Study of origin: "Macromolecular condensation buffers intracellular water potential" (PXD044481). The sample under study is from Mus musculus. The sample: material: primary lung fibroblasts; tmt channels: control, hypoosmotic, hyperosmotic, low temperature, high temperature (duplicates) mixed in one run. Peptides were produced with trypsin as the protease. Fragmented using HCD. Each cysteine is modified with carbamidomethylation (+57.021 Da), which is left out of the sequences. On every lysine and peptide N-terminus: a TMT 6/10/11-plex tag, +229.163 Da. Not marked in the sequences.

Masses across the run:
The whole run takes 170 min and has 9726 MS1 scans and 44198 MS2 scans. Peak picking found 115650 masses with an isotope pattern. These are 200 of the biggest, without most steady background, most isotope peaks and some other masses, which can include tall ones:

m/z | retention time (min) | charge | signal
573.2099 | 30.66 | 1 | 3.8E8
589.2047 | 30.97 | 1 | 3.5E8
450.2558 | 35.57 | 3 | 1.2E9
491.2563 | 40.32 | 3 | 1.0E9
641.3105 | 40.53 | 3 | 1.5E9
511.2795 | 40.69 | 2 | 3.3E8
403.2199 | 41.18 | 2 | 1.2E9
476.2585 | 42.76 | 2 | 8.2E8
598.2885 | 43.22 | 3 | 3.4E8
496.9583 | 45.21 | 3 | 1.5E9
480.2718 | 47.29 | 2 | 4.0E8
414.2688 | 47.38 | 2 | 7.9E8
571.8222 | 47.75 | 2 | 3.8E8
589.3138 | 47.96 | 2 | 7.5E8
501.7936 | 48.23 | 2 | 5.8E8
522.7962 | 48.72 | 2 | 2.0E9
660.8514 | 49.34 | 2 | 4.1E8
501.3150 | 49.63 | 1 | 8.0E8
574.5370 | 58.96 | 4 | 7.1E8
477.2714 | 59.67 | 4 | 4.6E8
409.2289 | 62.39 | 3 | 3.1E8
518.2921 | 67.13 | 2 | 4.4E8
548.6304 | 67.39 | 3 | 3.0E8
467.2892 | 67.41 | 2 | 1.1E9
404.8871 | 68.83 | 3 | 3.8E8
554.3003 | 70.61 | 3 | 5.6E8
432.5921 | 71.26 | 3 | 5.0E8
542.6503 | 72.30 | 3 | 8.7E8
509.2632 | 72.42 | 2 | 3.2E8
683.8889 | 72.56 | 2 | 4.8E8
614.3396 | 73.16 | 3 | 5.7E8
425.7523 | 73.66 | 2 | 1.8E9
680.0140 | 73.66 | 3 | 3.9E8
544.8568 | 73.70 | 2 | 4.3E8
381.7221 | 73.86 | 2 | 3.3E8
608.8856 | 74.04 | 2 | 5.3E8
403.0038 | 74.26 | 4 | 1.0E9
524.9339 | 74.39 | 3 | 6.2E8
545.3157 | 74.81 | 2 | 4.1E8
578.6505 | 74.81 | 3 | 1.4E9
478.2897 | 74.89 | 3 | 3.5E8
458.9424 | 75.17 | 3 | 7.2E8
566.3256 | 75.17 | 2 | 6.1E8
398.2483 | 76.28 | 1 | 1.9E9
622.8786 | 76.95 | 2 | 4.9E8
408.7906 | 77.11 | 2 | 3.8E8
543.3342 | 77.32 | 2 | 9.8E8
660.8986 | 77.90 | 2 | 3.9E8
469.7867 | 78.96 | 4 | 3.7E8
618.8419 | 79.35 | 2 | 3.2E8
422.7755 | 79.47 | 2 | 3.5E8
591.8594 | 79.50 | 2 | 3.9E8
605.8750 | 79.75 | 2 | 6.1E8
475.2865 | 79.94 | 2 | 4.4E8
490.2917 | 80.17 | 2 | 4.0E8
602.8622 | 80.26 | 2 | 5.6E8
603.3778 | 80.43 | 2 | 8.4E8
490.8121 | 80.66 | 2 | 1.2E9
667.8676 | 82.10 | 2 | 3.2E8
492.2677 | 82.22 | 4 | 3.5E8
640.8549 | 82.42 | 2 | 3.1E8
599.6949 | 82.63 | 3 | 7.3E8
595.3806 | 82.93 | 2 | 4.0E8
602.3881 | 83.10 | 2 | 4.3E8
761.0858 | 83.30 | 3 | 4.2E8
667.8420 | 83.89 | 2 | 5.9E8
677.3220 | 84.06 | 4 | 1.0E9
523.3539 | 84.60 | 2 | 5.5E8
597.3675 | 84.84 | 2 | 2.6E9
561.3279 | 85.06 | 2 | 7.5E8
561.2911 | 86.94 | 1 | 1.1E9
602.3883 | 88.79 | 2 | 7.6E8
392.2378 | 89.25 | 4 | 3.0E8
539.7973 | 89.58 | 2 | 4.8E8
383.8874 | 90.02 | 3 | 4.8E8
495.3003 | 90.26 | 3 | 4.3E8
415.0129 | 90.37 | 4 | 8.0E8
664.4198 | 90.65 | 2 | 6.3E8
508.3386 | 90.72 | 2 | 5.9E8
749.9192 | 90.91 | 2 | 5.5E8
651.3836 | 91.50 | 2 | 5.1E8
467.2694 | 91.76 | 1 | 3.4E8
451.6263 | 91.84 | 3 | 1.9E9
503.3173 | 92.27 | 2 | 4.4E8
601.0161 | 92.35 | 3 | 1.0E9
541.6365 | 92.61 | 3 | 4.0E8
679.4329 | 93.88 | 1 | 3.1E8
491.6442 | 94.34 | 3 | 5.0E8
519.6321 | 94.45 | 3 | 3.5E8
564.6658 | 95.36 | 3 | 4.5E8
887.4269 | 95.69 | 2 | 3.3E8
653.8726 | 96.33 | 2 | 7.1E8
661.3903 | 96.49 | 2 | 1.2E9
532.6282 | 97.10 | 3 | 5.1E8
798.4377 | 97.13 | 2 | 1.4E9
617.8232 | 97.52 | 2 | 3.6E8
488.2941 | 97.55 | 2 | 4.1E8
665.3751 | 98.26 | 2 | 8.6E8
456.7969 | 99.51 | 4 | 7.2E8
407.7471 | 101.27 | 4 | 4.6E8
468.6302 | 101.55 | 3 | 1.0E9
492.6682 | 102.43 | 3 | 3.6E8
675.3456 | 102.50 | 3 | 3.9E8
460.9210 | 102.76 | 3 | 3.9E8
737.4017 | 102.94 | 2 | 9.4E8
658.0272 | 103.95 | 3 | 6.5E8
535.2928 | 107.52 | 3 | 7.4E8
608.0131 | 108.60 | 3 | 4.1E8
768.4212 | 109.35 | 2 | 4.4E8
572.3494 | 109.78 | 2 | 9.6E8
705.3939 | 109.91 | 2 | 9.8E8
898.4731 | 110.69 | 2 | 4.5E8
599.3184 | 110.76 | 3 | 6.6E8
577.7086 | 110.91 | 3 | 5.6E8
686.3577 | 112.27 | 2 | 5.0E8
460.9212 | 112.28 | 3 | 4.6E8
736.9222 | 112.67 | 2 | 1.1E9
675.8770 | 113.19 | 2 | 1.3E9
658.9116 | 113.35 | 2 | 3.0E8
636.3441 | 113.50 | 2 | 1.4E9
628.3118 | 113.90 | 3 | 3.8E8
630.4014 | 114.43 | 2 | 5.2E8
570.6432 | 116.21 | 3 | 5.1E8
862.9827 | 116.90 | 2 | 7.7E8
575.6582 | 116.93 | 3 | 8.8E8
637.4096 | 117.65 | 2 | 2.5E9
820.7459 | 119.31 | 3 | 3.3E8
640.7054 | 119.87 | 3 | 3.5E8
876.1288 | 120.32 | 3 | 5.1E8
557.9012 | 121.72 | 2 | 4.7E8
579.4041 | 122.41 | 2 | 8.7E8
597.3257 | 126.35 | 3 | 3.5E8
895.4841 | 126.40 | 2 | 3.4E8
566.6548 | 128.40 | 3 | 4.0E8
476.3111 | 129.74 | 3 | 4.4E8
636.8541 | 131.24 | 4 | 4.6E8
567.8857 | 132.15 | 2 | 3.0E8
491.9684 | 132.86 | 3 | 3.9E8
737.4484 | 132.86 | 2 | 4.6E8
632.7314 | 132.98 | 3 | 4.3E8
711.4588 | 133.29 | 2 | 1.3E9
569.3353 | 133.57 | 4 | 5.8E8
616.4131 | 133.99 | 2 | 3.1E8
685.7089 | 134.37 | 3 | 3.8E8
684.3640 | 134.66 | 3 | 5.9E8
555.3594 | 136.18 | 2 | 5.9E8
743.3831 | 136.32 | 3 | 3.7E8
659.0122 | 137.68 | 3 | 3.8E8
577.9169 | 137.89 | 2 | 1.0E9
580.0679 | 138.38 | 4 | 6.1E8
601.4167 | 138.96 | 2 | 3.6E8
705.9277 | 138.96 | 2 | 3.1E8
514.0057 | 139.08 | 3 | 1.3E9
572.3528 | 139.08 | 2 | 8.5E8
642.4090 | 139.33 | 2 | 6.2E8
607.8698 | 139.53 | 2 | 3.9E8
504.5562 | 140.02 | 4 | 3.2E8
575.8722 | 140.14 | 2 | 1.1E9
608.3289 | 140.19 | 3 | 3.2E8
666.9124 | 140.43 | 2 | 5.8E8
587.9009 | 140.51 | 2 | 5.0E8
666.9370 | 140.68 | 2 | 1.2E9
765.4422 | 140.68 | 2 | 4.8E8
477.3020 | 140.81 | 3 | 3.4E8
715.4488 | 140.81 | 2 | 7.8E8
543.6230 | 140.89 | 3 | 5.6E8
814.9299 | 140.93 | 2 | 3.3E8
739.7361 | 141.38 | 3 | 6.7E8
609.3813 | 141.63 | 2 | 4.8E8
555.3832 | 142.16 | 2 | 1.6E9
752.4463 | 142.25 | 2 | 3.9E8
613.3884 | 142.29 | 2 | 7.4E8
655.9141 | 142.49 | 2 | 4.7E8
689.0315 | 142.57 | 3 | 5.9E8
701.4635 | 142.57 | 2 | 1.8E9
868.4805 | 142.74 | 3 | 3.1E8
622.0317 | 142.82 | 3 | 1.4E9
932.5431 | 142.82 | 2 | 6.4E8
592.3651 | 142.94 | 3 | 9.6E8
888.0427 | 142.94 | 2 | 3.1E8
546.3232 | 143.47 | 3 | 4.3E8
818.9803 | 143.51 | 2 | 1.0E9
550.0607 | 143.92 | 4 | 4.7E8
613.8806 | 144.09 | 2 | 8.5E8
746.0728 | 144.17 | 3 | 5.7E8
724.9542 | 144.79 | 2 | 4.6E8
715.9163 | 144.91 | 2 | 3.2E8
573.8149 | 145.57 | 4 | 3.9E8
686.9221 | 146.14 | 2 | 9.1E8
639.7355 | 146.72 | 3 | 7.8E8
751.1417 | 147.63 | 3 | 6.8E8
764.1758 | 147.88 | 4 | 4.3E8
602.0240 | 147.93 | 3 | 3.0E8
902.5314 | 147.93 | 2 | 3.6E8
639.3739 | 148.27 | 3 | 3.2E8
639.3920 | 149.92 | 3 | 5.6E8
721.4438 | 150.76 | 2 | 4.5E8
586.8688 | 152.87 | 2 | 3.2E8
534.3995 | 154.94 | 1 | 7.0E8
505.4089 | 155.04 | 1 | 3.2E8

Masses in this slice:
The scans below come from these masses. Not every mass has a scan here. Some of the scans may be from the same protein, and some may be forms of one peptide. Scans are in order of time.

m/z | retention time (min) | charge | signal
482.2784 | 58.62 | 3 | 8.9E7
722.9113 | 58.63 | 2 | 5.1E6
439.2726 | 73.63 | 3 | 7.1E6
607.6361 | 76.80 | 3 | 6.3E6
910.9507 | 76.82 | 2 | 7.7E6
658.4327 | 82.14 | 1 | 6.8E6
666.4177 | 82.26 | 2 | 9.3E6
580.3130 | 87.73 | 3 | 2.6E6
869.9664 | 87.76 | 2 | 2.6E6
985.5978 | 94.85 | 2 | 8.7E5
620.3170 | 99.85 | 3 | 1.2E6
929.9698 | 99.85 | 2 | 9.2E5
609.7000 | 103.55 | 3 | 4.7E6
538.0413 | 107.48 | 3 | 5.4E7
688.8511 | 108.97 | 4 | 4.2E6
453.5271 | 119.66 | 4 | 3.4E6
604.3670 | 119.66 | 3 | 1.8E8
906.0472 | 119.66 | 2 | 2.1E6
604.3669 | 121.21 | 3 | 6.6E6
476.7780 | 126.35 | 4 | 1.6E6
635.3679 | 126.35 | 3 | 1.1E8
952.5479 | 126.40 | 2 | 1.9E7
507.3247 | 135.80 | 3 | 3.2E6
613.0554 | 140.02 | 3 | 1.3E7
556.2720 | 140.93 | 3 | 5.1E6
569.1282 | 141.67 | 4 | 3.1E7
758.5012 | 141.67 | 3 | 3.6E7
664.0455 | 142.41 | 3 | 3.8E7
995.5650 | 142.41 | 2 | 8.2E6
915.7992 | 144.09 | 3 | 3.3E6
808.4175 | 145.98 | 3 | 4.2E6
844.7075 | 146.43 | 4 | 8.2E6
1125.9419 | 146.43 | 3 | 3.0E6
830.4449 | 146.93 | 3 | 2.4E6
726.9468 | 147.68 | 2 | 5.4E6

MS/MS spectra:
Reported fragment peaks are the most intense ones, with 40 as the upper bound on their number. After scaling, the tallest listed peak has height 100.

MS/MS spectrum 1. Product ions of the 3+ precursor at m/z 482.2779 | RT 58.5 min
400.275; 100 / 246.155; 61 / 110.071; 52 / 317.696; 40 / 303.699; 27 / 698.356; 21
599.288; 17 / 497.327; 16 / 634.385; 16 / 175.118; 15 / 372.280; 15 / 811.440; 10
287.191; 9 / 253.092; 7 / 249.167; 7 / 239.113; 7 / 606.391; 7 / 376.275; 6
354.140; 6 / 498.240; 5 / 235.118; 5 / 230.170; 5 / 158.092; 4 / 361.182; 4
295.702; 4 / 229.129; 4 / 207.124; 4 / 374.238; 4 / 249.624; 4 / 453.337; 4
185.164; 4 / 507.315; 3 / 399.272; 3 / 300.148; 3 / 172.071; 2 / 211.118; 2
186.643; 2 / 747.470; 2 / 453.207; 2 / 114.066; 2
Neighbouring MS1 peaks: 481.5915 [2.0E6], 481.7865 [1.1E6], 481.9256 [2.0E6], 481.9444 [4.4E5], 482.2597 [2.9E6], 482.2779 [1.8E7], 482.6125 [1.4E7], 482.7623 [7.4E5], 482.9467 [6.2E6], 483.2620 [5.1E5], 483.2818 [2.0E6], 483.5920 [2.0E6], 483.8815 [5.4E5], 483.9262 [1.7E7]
Peak assignments:
mz,ion
175.118,y1+
246.155,y2+
361.182,y3+
498.240,y4+
249.624,y4++
599.288,y5+
300.148,y5++
698.356,y6+
811.440,y7+
287.191,b1+
400.275,b2+
497.327,b3+
634.385,b4+
317.696,b4++
747.470,b5+
374.238,b5++
158.092,y1-NH3+
229.129,y2-NH3+
372.280,a2+
606.391,a4+
207.124,int(PH-CO)
211.118,int(TH-CO)
235.118,int(PH)
239.113,int(TH)
253.092,int(HD)
354.140,int(THD)
453.207,int(VTHD)
110.071,immonium H
230.170,intact tag
Possible sequences:
  GIPHLVTHDAR (prob. 0.99)

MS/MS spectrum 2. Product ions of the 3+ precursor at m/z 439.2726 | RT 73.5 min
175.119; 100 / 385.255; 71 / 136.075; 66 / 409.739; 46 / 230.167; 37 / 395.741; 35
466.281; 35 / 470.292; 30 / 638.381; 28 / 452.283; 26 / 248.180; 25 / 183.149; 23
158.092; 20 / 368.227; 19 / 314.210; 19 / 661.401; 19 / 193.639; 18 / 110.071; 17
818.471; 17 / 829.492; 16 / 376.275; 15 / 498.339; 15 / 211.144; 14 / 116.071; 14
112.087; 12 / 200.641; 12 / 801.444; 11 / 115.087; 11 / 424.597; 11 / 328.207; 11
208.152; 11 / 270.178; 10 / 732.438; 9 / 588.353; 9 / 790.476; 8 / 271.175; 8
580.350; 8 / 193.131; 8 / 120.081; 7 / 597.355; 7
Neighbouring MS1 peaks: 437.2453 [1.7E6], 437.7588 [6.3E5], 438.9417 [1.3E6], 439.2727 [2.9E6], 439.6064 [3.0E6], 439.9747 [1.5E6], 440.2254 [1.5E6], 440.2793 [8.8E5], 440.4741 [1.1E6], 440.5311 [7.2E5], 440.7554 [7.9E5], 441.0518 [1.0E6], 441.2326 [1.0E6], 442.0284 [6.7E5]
Peak assignments:
mz,ion
175.119,y1+
385.255,y3+
193.131,y3++
498.339,y4+
661.401,y5+
732.438,y6+
829.492,y7+
193.639,b1++
328.207,b4++
818.471,b5+
409.739,b5++
466.281,b6++
158.092,y1-NH3+
271.175,y2-NH3+
368.227,y3-NH3+
470.292,b2-NH3+
638.381,b4-NH3+
801.444,b5-NH3+
790.476,a5+
183.149,int(IP-CO)
211.144,int(IP)
112.087,immonium R-NH3
136.075,immonium Y
Possible sequences:
  RTPAYIPIR (prob. 0.99)

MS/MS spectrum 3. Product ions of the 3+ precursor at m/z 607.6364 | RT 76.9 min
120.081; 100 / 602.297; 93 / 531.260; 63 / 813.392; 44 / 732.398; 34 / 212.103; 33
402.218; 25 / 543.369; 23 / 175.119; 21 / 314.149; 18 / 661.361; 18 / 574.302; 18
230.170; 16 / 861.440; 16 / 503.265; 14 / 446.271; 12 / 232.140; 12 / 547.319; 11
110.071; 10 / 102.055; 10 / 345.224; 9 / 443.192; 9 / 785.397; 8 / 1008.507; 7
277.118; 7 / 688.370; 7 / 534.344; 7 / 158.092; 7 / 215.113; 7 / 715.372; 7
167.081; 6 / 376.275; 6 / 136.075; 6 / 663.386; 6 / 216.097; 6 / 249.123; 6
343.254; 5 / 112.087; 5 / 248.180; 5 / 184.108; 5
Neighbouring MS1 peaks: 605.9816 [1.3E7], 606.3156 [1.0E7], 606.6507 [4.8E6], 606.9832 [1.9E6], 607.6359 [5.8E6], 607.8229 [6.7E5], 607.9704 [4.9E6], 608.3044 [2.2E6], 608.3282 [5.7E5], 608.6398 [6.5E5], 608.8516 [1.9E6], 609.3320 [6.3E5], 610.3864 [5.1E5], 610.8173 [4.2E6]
Peak assignments:
mz,ion
175.119,y1+
232.140,y2+
345.224,y3+
446.271,y4+
547.319,y5+
661.361,y6+
732.398,y7+
861.440,y8+
1008.507,y9+
402.218,b2+
531.260,b3+
602.297,b4+
813.392,b6+
158.092,y1-NH3+
215.113,y2-NH3+
715.372,y7-NH3+
503.265,a3+
574.302,a4+
785.397,a6+
184.108,int(PN-CO)
212.103,int(PN)
216.097,int(NT)
249.123,int(FE-CO)
277.118,int(FE)
102.055,immonium E
112.087,immonium R-NH3
120.081,immonium F
230.170,intact tag
Possible sequences:
  GDEAPNFEANTTIGR (prob. 0.99)

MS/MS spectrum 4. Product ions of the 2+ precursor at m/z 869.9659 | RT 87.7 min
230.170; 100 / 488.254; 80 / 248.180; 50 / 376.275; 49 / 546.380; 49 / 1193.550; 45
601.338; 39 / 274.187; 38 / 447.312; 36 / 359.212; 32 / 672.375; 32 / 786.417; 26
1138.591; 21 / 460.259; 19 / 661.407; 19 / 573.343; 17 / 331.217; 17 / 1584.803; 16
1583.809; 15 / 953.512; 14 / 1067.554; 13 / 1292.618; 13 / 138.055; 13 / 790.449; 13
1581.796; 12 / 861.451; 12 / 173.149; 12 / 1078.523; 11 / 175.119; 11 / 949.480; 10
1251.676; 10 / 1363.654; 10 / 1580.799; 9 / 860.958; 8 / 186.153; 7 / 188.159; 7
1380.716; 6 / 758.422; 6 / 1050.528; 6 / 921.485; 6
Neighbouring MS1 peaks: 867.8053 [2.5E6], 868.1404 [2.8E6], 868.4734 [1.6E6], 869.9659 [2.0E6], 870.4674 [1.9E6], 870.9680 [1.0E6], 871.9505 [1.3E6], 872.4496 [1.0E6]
Peak assignments:
mz,ion
376.275,y1+
447.312,y2+
546.380,y3+
661.407,y4+
790.449,y5+
953.512,y6+
1067.554,y7+
1138.591,y8+
1251.676,y9+
1380.716,y10+
359.212,b1+
488.254,b2+
601.338,b3+
672.375,b4+
786.417,b5+
949.480,b6+
1078.523,b7+
1193.550,b8+
1292.618,b9+
1363.654,b10+
1050.528,y7-NH3+
331.217,a1+
460.259,a2+
573.343,a3+
758.422,a5+
921.485,a6+
860.958,p-H2O++
861.451,p-NH3++
230.170,intact tag
Possible sequences:
  EEIANYEDVAK (prob. 0.99)

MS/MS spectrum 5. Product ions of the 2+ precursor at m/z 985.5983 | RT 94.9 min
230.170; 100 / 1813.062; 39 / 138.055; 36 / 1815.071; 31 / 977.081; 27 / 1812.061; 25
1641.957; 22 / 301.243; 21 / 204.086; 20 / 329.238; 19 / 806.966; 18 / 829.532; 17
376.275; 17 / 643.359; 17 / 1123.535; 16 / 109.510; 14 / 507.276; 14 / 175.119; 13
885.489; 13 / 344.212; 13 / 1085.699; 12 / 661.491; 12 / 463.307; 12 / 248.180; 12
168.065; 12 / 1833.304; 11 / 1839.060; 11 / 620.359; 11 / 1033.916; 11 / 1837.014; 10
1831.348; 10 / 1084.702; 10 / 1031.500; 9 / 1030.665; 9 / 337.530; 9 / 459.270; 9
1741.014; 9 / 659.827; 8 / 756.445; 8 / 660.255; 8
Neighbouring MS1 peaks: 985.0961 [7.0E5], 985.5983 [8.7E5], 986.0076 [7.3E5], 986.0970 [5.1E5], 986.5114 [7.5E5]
Peak assignments:
mz,ion
376.275,y1+
463.307,y2+
829.532,y6+
1084.702,y8+
329.238,b1+
643.359,b4+
756.445,b5+
885.489,b6+
301.243,a1+
230.170,intact tag
1085.699,y8+ M+1
Possible sequences:
  VGQEIEVRPGIVSK at M+1 (prob. 0.99)

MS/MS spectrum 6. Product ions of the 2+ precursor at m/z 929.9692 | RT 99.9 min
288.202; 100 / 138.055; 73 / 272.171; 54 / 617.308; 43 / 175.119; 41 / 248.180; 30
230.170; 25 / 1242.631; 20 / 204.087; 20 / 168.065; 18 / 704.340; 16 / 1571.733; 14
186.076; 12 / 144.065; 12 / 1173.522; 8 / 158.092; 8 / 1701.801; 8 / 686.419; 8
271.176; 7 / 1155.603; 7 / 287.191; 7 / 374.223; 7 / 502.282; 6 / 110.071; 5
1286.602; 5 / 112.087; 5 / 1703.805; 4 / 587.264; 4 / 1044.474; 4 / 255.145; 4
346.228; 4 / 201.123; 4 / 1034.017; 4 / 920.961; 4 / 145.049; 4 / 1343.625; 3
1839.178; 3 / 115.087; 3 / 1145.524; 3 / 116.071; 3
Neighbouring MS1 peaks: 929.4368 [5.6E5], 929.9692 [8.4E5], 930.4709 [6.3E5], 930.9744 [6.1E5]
Peak assignments:
mz,ion
175.119,y1+
288.202,y2+
686.419,y6+
1155.603,y10+
1242.631,y11+
287.191,b1+
374.223,b2+
502.282,b3+
617.308,b4+
704.340,b5+
1044.474,b8+
1173.522,b9+
1286.602,b10+
1343.625,b11+
1571.733,b13+
158.092,y1-NH3+
271.176,y2-NH3+
346.228,a2+
1145.524,a9+
920.961,p-H2O++
112.087,immonium R-NH3
230.170,intact tag
Possible sequences:
  GSQDSPENELGLDLR (prob. 0.99)

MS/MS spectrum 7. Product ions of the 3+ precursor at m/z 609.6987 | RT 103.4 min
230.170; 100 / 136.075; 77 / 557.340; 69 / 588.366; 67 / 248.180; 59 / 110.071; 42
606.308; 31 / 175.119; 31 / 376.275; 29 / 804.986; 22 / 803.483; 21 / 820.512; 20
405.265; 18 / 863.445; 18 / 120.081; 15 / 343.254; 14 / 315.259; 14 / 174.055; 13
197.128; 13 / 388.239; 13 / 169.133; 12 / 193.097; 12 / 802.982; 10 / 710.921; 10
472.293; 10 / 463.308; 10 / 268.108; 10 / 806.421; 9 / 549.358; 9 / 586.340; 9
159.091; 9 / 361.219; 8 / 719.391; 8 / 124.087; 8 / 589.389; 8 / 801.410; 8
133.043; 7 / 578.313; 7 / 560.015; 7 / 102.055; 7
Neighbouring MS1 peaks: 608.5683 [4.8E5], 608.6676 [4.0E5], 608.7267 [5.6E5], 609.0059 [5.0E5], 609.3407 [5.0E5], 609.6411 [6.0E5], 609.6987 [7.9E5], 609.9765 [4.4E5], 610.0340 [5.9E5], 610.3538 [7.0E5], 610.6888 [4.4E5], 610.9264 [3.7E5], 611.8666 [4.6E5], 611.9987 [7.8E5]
Peak assignments:
mz,ion
376.275,y1+
463.308,y2+
820.512,y5+
589.389,y6++
343.254,b1+
803.483,y5-NH3+
315.259,a1+
588.366,p-CH4SO+++
120.081,immonium F
133.043,immonium C(cam)
230.170,intact tag
Possible sequences:
  LM(+15.99)CKPIFSK (prob. 0.99)

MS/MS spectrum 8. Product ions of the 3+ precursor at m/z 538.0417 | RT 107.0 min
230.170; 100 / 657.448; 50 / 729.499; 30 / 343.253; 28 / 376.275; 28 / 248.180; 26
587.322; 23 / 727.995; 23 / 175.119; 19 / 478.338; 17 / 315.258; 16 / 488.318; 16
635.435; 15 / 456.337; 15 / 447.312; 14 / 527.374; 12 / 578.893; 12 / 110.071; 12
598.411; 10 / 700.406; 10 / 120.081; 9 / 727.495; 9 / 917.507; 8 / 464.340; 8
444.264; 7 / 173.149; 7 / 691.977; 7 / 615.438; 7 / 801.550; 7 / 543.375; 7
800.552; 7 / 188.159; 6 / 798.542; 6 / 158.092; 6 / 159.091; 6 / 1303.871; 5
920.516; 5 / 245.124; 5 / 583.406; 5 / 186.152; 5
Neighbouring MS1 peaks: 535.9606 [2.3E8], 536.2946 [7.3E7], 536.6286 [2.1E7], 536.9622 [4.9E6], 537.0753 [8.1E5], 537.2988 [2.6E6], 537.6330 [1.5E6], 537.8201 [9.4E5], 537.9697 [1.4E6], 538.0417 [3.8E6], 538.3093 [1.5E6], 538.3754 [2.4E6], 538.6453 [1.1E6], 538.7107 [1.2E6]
Peak assignments:
mz,ion
376.275,y1+
447.312,y2+
657.448,y4+
543.375,y6++
578.893,y7++
635.435,y8++
343.253,b1+
456.337,b2+
527.374,b3+
598.411,b4+
478.338,b5++
583.406,b7++
315.258,a1+
230.170,intact tag
Possible sequences:
  LLAAKPLAK (prob. 0.99)

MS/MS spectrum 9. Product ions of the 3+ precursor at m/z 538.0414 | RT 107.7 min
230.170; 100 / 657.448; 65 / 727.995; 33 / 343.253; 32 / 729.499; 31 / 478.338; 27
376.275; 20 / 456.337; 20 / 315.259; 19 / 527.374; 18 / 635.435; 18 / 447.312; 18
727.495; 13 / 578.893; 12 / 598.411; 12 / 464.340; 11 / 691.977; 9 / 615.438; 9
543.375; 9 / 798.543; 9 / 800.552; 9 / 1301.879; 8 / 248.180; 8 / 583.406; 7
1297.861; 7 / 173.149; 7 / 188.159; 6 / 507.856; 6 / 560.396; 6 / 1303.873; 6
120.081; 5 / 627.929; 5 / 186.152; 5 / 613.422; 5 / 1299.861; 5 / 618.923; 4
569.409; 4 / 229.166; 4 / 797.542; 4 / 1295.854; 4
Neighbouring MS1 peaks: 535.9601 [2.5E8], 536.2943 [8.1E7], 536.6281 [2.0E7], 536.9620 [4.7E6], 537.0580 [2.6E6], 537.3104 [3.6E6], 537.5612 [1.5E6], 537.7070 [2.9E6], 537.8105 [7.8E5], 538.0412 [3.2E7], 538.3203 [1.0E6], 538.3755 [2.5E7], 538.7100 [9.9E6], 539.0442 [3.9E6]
The same precursor as scan 8. The peaks in common include that scan's b5++, b7++, y1+, y2+, y4+, y6++, y7++ and y8++.
Peak assignments:
mz,ion
376.275,y1+
447.312,y2+
560.396,y3+
657.448,y4+
507.856,y5++
543.375,y6++
578.893,y7++
635.435,y8++
343.253,b1+
456.337,b2+
527.374,b3+
598.411,b4+
478.338,b5++
583.406,b7++
618.923,b8++
315.259,a1+
613.422,int(LAAK)
230.170,intact tag
Possible sequences:
  LLAAKPLAK (prob. 0.99)

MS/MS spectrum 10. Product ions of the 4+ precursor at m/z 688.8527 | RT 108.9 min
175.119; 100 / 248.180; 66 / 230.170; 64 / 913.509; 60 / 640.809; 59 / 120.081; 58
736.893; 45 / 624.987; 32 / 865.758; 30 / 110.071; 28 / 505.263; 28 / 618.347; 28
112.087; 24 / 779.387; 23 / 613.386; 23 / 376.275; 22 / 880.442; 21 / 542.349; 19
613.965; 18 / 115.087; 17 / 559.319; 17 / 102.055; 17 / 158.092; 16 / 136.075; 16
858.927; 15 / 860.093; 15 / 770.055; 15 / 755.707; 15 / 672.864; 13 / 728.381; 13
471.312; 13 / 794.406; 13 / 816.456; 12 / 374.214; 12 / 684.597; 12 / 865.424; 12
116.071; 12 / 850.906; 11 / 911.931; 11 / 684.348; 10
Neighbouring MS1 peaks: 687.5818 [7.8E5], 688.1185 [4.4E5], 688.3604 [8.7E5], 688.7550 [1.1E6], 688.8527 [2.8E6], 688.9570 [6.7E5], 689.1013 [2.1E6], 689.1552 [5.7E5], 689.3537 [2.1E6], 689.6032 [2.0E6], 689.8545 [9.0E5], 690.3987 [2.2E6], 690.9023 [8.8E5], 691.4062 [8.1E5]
Peak assignments:
mz,ion
175.119,y1+
559.319,y5+
816.456,y8+
913.509,y9+
672.864,y13++
736.893,y14++
794.406,y15++
858.927,y16++
624.987,y17+++
505.263,b3+
618.347,b4+
880.442,b6+
640.809,b9++
613.965,b14+++
755.707,b19+++
779.387,b20+++
860.093,b22+++
158.092,y1-NH3+
728.381,y14-NH3++
911.931,b14-NH3++
684.348,p-H2O++++
684.597,p-NH3++++
102.055,immonium E
112.087,immonium R-NH3
120.081,immonium F
230.170,intact tag
Possible sequences:
  MGSIFDREDQTSSRPGSLAALER (prob. 0.99)

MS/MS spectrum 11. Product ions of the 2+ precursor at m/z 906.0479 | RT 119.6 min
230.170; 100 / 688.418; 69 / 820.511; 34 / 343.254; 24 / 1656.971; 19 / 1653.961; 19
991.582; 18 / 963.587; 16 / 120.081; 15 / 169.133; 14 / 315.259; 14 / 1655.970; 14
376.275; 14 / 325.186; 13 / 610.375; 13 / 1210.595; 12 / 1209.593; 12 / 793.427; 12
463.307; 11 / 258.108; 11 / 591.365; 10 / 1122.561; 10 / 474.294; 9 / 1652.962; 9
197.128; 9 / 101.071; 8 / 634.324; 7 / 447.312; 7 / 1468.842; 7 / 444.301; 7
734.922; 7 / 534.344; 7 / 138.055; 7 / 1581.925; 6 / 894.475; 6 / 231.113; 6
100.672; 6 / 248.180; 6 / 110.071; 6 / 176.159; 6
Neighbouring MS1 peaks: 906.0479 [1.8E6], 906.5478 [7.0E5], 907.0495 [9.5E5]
Relative to scan 7, this peptide measures about 15.99 Da lighter. Shared peaks include scan 7's b1+, y1+, y2+ and y5+.
Peak assignments:
mz,ion
376.275,y1+
463.307,y2+
610.375,y3+
820.511,y5+
1468.842,y8+
734.922,y8++
343.254,b1+
474.294,b2+
634.324,b3+
991.582,b4+
315.259,a1+
963.587,a4+
120.081,immonium F
230.170,intact tag
Possible sequences:
  LMCKPIFSK (prob. 0.99)

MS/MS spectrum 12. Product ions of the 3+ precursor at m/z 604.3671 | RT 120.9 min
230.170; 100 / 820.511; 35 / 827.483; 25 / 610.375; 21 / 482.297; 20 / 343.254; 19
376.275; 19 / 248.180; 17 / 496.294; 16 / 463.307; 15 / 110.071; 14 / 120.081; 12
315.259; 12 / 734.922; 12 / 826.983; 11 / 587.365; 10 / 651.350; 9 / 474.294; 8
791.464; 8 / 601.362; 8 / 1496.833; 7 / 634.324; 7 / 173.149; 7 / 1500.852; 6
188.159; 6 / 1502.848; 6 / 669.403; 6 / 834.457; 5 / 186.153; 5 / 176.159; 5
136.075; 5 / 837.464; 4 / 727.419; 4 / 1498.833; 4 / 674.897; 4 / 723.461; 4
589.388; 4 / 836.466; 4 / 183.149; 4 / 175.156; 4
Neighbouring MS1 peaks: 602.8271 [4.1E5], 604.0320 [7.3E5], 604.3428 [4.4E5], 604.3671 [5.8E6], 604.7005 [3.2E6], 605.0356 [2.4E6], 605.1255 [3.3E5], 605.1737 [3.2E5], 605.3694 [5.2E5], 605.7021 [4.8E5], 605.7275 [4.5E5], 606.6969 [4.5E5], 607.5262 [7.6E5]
The same neutral mass as scan 11, at another charge. Recurring here: scan 11's b1+, b2+, b3+, y1+, y2+, y3+, y5+ and y8++.
Peak assignments:
mz,ion
376.275,y1+
463.307,y2+
610.375,y3+
723.461,y4+
820.511,y5+
589.388,y6++
669.403,y7++
734.922,y8++
343.254,b1+
474.294,b2+
634.324,b3+
496.294,b4++
601.362,b6++
674.897,b7++
315.259,a1+
120.081,immonium F
230.170,intact tag
Possible sequences:
  LMCKPIFSK (prob. 0.99)

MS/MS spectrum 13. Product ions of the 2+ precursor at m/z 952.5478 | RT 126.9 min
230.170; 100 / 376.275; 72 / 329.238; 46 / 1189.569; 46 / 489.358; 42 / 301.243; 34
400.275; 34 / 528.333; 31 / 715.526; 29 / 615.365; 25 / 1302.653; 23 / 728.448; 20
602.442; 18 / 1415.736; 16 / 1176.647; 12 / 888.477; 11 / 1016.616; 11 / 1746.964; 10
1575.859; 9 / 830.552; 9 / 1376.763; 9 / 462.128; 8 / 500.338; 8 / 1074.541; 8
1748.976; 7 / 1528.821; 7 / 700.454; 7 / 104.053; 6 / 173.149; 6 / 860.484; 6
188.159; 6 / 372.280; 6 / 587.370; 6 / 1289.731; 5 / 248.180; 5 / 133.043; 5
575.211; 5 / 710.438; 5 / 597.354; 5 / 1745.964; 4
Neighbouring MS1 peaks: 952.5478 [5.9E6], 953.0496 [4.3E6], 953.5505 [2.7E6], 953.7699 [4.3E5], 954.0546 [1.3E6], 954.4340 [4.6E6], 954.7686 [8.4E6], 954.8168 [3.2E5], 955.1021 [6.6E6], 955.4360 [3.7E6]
Peak assignments:
mz,ion
376.275,y1+
489.358,y2+
602.442,y3+
715.526,y4+
830.552,y5+
1016.616,y7+
1176.647,y8+
1289.731,y9+
1376.763,y10+
1575.859,y12+
329.238,b1+
400.275,b2+
528.333,b3+
615.365,b4+
728.448,b5+
888.477,b6+
1074.541,b8+
1189.569,b9+
1302.653,b10+
1415.736,b11+
1528.821,b12+
597.354,b4-H2O+
710.438,b5-H2O+
301.243,a1+
372.280,a2+
500.338,a3+
587.370,a4+
700.454,a5+
860.484,a6+
462.128,int(CGED)
133.043,immonium C(cam)
230.170,intact tag
Possible sequences:
  VAQSLCGEDLIIK (prob. 0.99)

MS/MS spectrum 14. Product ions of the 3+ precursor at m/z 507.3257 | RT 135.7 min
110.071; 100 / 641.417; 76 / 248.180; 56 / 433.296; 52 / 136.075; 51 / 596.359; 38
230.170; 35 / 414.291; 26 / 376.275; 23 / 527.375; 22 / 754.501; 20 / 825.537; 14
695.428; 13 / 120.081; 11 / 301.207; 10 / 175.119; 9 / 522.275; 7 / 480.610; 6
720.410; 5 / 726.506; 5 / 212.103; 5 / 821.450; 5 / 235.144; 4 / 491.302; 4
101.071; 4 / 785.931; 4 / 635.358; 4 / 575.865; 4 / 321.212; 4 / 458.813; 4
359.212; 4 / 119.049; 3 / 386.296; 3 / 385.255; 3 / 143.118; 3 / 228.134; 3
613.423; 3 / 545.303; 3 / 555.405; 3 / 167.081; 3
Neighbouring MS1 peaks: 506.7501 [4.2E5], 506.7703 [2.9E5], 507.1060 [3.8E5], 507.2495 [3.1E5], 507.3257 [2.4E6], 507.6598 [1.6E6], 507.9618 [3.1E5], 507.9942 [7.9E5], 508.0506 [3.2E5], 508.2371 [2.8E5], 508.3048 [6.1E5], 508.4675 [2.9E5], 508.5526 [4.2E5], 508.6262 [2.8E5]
Peak assignments:
mz,ion
376.275,y1+
433.296,y2+
596.359,y3+
695.428,y4+
301.207,b1+
414.291,b2+
527.375,b3+
641.417,b4+
754.501,b5+
825.537,b6+
386.296,a2+
613.423,a4+
726.506,a5+
228.134,int(IN)
136.075,immonium Y
230.170,intact tag
Possible sequences:
  AIINLAVYGK (prob. 0.99)

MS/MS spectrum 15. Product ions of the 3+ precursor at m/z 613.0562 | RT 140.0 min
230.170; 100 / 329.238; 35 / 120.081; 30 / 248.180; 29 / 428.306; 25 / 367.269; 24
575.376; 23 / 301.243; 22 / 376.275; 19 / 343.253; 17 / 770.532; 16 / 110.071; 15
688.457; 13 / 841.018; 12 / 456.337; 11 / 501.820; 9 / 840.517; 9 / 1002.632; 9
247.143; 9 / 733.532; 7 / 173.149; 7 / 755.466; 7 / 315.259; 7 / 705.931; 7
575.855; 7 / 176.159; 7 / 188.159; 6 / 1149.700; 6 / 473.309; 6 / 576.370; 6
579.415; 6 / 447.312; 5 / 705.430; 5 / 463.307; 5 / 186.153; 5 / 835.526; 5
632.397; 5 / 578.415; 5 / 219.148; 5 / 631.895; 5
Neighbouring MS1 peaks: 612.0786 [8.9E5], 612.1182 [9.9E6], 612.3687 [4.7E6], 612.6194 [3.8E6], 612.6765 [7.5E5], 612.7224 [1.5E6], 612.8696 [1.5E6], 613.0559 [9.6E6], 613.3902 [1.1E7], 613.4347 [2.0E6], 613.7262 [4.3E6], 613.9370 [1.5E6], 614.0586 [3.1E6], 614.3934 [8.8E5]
Peak assignments:
mz,ion
376.275,y1+
733.532,y2+
367.269,y2++
473.309,y4++
1002.632,y5+
501.820,y5++
1149.700,y6+
631.895,y7++
705.430,y8++
329.238,b1+
428.306,b2+
575.376,b3+
688.457,b4+
835.526,b5+
301.243,a1+
219.148,int(VF-CO)
247.143,int(VF)
120.081,immonium F
230.170,intact tag
632.397,y7++ M+1
705.931,y8++ M+1
Possible sequences:
  VVFIFGPDKK (prob. 0.99)

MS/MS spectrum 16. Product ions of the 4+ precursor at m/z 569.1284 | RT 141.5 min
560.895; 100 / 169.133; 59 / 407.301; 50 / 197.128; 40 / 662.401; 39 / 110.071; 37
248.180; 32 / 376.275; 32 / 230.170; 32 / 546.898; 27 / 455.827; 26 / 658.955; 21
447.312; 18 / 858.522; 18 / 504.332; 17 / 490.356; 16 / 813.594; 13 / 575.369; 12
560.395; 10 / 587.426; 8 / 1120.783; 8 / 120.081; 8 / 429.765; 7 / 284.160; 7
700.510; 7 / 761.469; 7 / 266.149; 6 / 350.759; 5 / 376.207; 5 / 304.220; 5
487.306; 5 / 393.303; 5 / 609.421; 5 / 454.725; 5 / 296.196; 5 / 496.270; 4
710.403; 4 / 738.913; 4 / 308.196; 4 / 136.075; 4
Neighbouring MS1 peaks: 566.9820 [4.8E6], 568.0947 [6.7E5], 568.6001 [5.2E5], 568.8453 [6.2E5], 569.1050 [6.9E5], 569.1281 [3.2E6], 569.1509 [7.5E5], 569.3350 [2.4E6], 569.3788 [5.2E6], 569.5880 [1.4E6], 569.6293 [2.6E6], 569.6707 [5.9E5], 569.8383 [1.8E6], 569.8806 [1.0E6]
Peak assignments:
mz,ion
376.275,y1+
504.332,y2+
575.369,y3+
662.401,y4+
761.469,y5+
858.522,y6+
429.765,y6++
700.510,b2+
350.759,b2++
813.594,b3+
407.301,b3++
455.827,b4++
1120.783,b6+
560.895,b6++
609.421,b7++
658.955,b8++
487.306,y2-NH3+
447.312,b4-NH3++
169.133,int(PV-CO)
197.128,int(PV)
266.149,int(PVS-H2O)
284.160,int(PVS)
296.196,int(PVV)
308.196,int(LPP)
230.170,intact tag
Possible sequences:
  LKLPPIPVVPVSAQK (prob. 0.99)

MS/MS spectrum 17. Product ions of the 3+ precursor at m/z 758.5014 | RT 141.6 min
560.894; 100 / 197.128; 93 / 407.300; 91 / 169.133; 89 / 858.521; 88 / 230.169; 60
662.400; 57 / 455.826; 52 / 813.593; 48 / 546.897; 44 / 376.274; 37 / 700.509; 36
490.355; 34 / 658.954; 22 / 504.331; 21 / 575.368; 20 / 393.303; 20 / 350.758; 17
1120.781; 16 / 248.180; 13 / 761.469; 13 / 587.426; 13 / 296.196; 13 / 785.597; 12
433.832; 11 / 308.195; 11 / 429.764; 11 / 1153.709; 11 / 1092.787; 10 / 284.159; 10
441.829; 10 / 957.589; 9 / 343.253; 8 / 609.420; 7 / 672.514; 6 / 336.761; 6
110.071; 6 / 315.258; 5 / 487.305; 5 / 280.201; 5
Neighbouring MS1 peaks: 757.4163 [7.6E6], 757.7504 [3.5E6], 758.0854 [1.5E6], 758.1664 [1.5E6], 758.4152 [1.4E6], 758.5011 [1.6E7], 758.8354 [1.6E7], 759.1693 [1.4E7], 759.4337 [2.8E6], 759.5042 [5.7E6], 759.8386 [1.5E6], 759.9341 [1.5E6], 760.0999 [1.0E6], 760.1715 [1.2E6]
The same neutral mass as scan 16, in a different charge state and at about the same time. Recurring here: scan 16's b8++, y1+, y2+, y3+, y4+, y5+, y6+ and y6++.
Peak assignments:
mz,ion
376.274,y1+
504.331,y2+
575.368,y3+
662.400,y4+
761.469,y5+
858.521,y6+
429.764,y6++
957.589,y7+
1153.709,y9+
343.253,b1+
700.509,b2+
350.758,b2++
813.593,b3+
407.300,b3++
455.826,b4++
1120.781,b6+
560.894,b6++
609.420,b7++
658.954,b8++
487.305,y2-NH3+
315.258,a1+
672.514,a2+
785.597,a3+
1092.787,a6+
169.133,int(PV-CO)
197.128,int(PV)
284.159,int(PVS)
296.196,int(PVV)
308.195,int(LPP)
230.169,intact tag
Possible sequences:
  LKLPPIPVVPVSAQK (prob. 0.99)

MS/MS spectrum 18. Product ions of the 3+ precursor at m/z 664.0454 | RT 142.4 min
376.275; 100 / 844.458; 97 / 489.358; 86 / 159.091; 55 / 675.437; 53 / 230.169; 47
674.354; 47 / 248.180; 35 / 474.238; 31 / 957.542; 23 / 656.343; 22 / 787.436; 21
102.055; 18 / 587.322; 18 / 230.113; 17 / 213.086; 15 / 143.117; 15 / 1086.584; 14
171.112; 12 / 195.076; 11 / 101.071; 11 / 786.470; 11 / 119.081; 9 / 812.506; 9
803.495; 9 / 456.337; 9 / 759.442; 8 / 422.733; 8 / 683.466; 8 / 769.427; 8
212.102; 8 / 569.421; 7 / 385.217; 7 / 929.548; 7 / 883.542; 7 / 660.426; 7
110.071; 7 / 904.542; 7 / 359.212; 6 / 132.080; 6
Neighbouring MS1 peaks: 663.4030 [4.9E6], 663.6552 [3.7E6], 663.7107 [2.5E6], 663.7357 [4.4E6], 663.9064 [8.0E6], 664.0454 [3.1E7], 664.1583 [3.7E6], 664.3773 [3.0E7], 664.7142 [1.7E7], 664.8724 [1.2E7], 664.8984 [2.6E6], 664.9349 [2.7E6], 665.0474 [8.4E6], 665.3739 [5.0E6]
Peak assignments:
mz,ion
376.275,y1+
489.358,y2+
675.437,y3+
803.495,y4+
904.542,y5+
359.212,b1+
474.238,b2+
587.322,b3+
674.354,b4+
787.436,b5+
844.458,b6+
957.542,b7+
1086.584,b8+
786.470,y4-NH3+
656.343,b4-H2O+
769.427,b5-H2O+
759.442,a5+
929.548,a7+
143.117,int(LG-CO)
171.112,int(LG)
212.102,int(TQ-H2O)
230.113,int(TQ)
101.071,immonium Q
102.055,immonium E
159.091,immonium W
230.169,intact tag
Possible sequences:
  EDLSLGLETQWLK (prob. 0.50)
  EDISLGLETQWLK (prob. 0.50)
These differ only by I and L, which have the same mass.

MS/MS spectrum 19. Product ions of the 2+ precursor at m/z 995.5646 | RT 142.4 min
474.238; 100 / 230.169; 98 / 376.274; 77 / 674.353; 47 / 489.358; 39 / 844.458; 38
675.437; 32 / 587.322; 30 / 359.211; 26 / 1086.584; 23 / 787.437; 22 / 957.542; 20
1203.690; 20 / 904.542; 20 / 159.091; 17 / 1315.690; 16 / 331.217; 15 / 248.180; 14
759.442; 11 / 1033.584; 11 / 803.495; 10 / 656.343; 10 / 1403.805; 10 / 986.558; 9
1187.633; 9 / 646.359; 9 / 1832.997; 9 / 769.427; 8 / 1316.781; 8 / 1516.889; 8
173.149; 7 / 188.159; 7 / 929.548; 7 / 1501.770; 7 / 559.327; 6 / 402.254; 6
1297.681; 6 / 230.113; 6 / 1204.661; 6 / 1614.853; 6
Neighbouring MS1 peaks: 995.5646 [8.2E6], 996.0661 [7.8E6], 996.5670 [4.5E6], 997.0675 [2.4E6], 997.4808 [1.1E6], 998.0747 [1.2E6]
Peak assignments:
mz,ion
376.274,y1+
489.358,y2+
675.437,y3+
803.495,y4+
904.542,y5+
1033.584,y6+
1203.690,y8+
1316.781,y9+
1403.805,y10+
1516.889,y11+
359.211,b1+
474.238,b2+
587.322,b3+
674.353,b4+
787.437,b5+
844.458,b6+
957.542,b7+
1086.584,b8+
1187.633,b9+
1315.690,b10+
1501.770,b11+
1614.853,b12+
656.343,b4-H2O+
769.427,b5-H2O+
1297.681,b10-H2O+
331.217,a1+
559.327,a3+
646.359,a4+
759.442,a5+
929.548,a7+
986.558,p-H2O++
230.113,int(TQ)
159.091,immonium W
230.169,intact tag
Possible sequences:
  EDLSLGLETQWLK (prob. 0.50)
  EDISLGLETQWLK (prob. 0.50)
These differ only by I and L, which have the same mass.

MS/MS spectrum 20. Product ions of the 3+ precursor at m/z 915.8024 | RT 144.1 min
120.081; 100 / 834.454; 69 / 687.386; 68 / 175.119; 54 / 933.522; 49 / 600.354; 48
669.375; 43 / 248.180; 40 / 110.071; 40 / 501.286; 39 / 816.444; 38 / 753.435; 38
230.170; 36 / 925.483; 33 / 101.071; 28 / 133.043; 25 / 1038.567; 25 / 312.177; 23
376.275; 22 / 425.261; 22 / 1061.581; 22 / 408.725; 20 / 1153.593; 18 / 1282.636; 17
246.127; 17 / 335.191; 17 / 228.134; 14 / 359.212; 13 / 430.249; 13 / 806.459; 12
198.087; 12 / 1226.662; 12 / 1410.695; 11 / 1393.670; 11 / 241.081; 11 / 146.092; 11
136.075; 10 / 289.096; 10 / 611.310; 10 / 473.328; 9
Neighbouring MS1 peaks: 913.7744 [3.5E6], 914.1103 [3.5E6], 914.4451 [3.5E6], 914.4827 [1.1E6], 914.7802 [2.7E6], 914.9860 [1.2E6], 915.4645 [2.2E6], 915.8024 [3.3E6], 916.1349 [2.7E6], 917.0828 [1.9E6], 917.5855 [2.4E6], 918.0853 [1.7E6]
Peak assignments:
mz,ion
175.119,y1+
312.177,y2+
425.261,y3+
753.435,y6+
925.483,y8+
1038.567,y9+
1153.593,y10+
1282.636,y11+
1410.695,y12+
359.212,b1+
430.249,b2+
501.286,b3+
600.354,b4+
687.386,b5+
834.454,b6+
933.522,b7+
1061.581,b8+
1393.670,y12-NH3+
669.375,b5-H2O+
816.444,b6-H2O+
806.459,a6+
228.134,int(VQ)
289.096,int(QC)
101.071,immonium Q
110.071,immonium H
120.081,immonium F
133.043,immonium C(cam)
230.170,intact tag
Possible sequences:
  EAAVSFVQCLQEDLGDQTVLHR at M+1 (prob. 0.99)

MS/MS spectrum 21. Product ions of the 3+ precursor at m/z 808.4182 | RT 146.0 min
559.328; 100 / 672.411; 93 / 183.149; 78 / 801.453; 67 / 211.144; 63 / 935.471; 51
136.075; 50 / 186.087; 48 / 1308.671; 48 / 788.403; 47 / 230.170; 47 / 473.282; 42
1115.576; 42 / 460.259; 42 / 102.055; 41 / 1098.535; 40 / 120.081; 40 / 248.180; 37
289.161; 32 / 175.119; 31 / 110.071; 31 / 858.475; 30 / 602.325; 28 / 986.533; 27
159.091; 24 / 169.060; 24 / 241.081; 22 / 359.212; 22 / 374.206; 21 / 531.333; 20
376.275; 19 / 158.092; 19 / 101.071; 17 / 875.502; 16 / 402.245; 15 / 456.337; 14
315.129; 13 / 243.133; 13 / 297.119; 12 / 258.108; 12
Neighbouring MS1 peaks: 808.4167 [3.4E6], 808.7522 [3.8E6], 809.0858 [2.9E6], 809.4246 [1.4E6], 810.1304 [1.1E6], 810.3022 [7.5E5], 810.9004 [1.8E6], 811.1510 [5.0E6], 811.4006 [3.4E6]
Peak assignments:
mz,ion
175.119,y1+
289.161,y3+
402.245,y4+
473.282,y5+
602.325,y6+
788.403,y7+
935.471,y8+
1098.535,y9+
1308.671,y11+
359.212,b1+
460.259,b2+
559.328,b3+
672.411,b4+
801.453,b5+
858.475,b6+
986.533,b7+
1115.576,b8+
158.092,y1-NH3+
531.333,a3+
183.149,int(PL-CO)
186.087,int(GQ)
211.144,int(PL)
243.133,int(LE)
258.108,int(QE)
297.119,int(EGQ-H2O)
315.129,int(EGQ)
374.206,int(PLY)
101.071,immonium Q
102.055,immonium E
120.081,immonium F
136.075,immonium Y
159.091,immonium W
230.170,intact tag
Possible sequences:
  ETVLEGQEPLYFWEALGGR (prob. 0.99)

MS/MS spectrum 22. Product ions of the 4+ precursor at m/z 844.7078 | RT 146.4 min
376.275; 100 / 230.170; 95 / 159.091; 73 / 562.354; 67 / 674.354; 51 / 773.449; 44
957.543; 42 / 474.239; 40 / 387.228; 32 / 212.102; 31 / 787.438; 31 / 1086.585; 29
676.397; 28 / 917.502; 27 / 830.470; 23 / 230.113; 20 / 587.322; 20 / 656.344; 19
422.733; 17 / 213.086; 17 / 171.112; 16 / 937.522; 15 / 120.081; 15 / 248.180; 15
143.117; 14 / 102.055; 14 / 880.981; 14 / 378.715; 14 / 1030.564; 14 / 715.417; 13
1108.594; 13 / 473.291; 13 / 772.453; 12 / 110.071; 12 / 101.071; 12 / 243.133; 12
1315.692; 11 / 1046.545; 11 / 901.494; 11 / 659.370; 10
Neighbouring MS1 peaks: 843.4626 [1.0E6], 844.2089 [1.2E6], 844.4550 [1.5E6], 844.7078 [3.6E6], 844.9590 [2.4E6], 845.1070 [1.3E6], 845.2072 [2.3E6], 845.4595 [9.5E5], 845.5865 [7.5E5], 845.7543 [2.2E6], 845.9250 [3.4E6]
Peak assignments:
mz,ion
376.275,y1+
562.354,y2+
676.397,y3+
773.449,y4+
387.228,y4++
830.470,y5+
917.502,y6+
1046.545,y7+
880.981,y11++
937.522,y12++
1030.564,y13++
474.239,b2+
587.322,b3+
674.354,b4+
787.438,b5+
957.543,b7+
1086.585,b8+
1315.692,b10+
1108.594,b15++
659.370,y3-NH3+
378.715,y4-NH3++
656.344,b4-H2O+
143.117,int(LG-CO)
171.112,int(LG)
212.102,int(PN)
230.113,int(TQ)
243.133,int(LE)
473.291,int(KD)
715.417,int(LKDE)
772.453,int(WLKD)
101.071,immonium Q
102.055,immonium E
159.091,immonium W
230.170,intact tag
Possible sequences:
  EDLSLGLETQWLKDELESGPNWK at M+1 (prob. 0.50)
  EDISLGLETQWLKDELESGPNWK at M+1 (prob. 0.50)
These differ only by I and L, which have the same mass.

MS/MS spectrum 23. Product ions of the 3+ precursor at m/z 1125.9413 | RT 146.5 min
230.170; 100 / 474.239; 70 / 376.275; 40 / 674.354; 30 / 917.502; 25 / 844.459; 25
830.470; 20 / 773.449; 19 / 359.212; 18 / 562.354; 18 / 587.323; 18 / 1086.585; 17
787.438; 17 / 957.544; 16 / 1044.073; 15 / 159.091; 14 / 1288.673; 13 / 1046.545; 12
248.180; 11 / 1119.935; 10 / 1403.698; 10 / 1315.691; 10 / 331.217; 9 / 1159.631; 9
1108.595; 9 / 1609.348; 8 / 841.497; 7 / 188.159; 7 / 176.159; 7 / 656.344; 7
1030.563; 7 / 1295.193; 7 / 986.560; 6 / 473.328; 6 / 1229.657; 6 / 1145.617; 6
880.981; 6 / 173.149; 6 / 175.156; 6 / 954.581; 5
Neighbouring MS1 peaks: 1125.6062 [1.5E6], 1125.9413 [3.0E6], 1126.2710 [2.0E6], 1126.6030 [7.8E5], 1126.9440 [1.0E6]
Peak assignments:
mz,ion
376.275,y1+
562.354,y2+
773.449,y4+
830.470,y5+
917.502,y6+
1046.545,y7+
1159.631,y8+
1288.673,y9+
1403.698,y10+
880.981,y11++
1030.563,y13++
359.212,b1+
474.239,b2+
587.323,b3+
674.354,b4+
787.438,b5+
844.459,b6+
957.544,b7+
1086.585,b8+
1315.691,b10+
986.560,b13++
1044.073,b14++
1108.595,b15++
1229.657,b17++
656.344,b4-H2O+
331.217,a1+
1119.935,p-NH3+++
159.091,immonium W
230.170,intact tag
Possible sequences:
  EDLSLGLETQWLKDELESGPNWK at M+1 (prob. 0.50)
  EDISLGLETQWLKDELESGPNWK at M+1 (prob. 0.50)
These differ only by I and L, which have the same mass.

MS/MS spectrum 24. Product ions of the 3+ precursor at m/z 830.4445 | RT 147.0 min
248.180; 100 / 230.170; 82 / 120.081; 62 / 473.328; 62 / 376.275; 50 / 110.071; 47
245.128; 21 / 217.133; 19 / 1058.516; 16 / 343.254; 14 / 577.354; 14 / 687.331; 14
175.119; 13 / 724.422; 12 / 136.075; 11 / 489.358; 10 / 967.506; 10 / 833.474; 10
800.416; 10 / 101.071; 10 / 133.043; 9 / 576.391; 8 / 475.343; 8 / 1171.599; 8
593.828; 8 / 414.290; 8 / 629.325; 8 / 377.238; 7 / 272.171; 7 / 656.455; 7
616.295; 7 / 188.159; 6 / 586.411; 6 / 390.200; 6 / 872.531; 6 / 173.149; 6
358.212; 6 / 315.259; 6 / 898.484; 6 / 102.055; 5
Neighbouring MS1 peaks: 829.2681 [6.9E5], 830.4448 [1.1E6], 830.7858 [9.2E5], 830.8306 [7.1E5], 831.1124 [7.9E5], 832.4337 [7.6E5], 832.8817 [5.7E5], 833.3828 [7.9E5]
Peak assignments:
mz,ion
376.275,y1+
473.328,y2+
586.411,y3+
833.474,y5+
343.254,b1+
414.290,b2+
577.354,b3+
724.422,b4+
898.484,b6+
1058.516,b7+
1171.599,b8+
315.259,a1+
358.212,int(IPF)
101.071,immonium Q
120.081,immonium F
133.043,immonium C(cam)
136.075,immonium Y
230.170,intact tag
Possible sequences:
  LAYFSSCIPFLQSCLPK (prob. 0.99)

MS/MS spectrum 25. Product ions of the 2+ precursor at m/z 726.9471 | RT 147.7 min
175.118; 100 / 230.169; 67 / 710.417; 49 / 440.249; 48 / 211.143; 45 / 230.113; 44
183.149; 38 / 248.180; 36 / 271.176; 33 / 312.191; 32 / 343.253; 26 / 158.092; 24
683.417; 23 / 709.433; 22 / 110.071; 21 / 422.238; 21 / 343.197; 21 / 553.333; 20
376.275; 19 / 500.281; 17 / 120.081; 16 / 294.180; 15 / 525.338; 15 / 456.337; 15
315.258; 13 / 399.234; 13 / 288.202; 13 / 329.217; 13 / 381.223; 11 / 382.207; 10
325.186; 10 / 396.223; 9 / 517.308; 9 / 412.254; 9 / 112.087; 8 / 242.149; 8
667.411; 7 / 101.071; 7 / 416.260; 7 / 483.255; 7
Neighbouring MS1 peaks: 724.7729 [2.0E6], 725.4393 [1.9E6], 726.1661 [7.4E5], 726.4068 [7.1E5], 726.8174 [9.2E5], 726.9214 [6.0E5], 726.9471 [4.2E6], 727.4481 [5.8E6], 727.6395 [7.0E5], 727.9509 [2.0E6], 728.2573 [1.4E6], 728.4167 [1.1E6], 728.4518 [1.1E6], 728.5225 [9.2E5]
Peak assignments:
mz,ion
376.275,y1+
343.253,b1+
456.337,b2+
315.258,a1+
120.081,immonium F
230.169,intact tag
Possible sequences:
  LLFTMLEK (prob. 0.55)

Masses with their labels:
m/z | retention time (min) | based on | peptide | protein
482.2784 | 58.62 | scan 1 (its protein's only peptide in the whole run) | GIPHLVTHDAR | Rps4x (rests on one peptide)
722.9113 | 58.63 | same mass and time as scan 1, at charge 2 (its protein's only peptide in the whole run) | GIPHLVTHDAR | Rps4x (rests on one peptide)
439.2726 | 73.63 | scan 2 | RTPAYIPIR | Colgalt1
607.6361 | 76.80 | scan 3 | GDEAPNFEANTTIGR | Prdx6
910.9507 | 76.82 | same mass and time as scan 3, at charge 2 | GDEAPNFEANTTIGR | Prdx6
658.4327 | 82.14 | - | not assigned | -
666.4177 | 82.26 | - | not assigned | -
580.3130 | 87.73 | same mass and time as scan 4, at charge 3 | EEIANYEDVAK | Cpq
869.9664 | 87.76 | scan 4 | EEIANYEDVAK | Cpq
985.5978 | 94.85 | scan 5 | VGQEIEVRPGIVSK at M+1 | Eif2s3x (or a close relative)
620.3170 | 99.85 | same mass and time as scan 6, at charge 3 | GSQDSPENELGLDLR | Vill
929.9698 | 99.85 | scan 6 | GSQDSPENELGLDLR | Vill
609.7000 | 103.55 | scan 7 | LM(+15.99)CKPIFSK | Eif2s3x (or a close relative)
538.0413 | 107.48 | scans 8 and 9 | LLAAKPLAK | Colgalt1
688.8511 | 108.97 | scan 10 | MGSIFDREDQTSSRPGSLAALER | Smtn
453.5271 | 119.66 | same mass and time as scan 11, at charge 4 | LMCKPIFSK | Eif2s3x (or a close relative)
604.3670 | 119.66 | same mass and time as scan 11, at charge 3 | LMCKPIFSK | Eif2s3x (or a close relative)
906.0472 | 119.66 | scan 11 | LMCKPIFSK | Eif2s3x (or a close relative)
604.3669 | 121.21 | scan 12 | LMCKPIFSK | Eif2s3x (or a close relative)
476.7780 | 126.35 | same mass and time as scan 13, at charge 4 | VAQSLCGEDLIIK | Tardbp
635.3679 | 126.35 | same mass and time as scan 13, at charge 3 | VAQSLCGEDLIIK | Tardbp
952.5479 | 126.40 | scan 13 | VAQSLCGEDLIIK | Tardbp
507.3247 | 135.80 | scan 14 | AIINLAVYGK | Cpq
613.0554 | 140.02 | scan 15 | VVFIFGPDKK | Prdx6
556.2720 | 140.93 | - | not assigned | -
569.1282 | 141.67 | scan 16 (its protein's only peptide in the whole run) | LKLPPIPVVPVSAQK | Tomm34 (rests on one peptide)
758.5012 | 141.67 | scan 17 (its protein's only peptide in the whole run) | LKLPPIPVVPVSAQK | Tomm34 (rests on one peptide)
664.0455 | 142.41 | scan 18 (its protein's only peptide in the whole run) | EDLSLGLETQWLK (I or L uncertain) | Icam1 (rests on one peptide)
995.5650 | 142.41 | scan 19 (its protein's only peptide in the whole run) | EDLSLGLETQWLK (I or L uncertain) | Icam1 (rests on one peptide)
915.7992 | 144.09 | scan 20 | EAAVSFVQCLQEDLGDQTVLHR at M+1 | Vill
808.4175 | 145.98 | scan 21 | ETVLEGQEPLYFWEALGGR | Vill
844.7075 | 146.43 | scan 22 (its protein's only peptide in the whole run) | EDLSLGLETQWLKDELESGPNWK at M+1 (I or L uncertain) | Icam1 (rests on one peptide)
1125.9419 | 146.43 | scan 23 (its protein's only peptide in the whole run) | EDLSLGLETQWLKDELESGPNWK at M+1 (I or L uncertain) | Icam1 (rests on one peptide)
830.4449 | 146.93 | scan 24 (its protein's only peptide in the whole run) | LAYFSSCIPFLQSCLPK | Desi2 (rests on one peptide)
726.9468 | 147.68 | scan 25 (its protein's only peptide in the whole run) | LLFTMLEK (uncertain) | Ncapd2, if the peptide is right (rests on one peptide)

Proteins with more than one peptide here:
- Scans 2, 8 and 9: 2 peptides of Procollagen galactosyltransferase 1 (Colgalt1, Q8K297). These scans cover residues 208-216 and 504-512 of its 617 residues.
- Scans 3 and 15: 2 peptides of Peroxiredoxin-6 (Prdx6, O08709). These scans cover residues 8-22 and 133-142 of its 224 residues.
- Scans 4 and 14: 2 peptides of Carboxypeptidase Q (Cpq, Q9WVJ3). These scans cover residues 36-56 of its 470 residues.
- Scans 5, 7, 11 and 12: 2 peptides of Eukaryotic translation initiation factor 2 subunit 3, X-linked (Eif2s3x, Q9Z0N1). These scans cover residues 290-303 and 309-317 of its 472 residues. Each could also come from a close relative.
- Scans 6, 20 and 21: 3 peptides of Villin-like protein (Vill, Q91YD6). These scans cover residues 76-97, 576-594 and 762-776 of its 859 residues.
- Scans 18, 19, 22 and 23: 2 peptides of Intercellular adhesion molecule 1 (Icam1, P13597). These scans cover residues 54-76 of its 537 residues.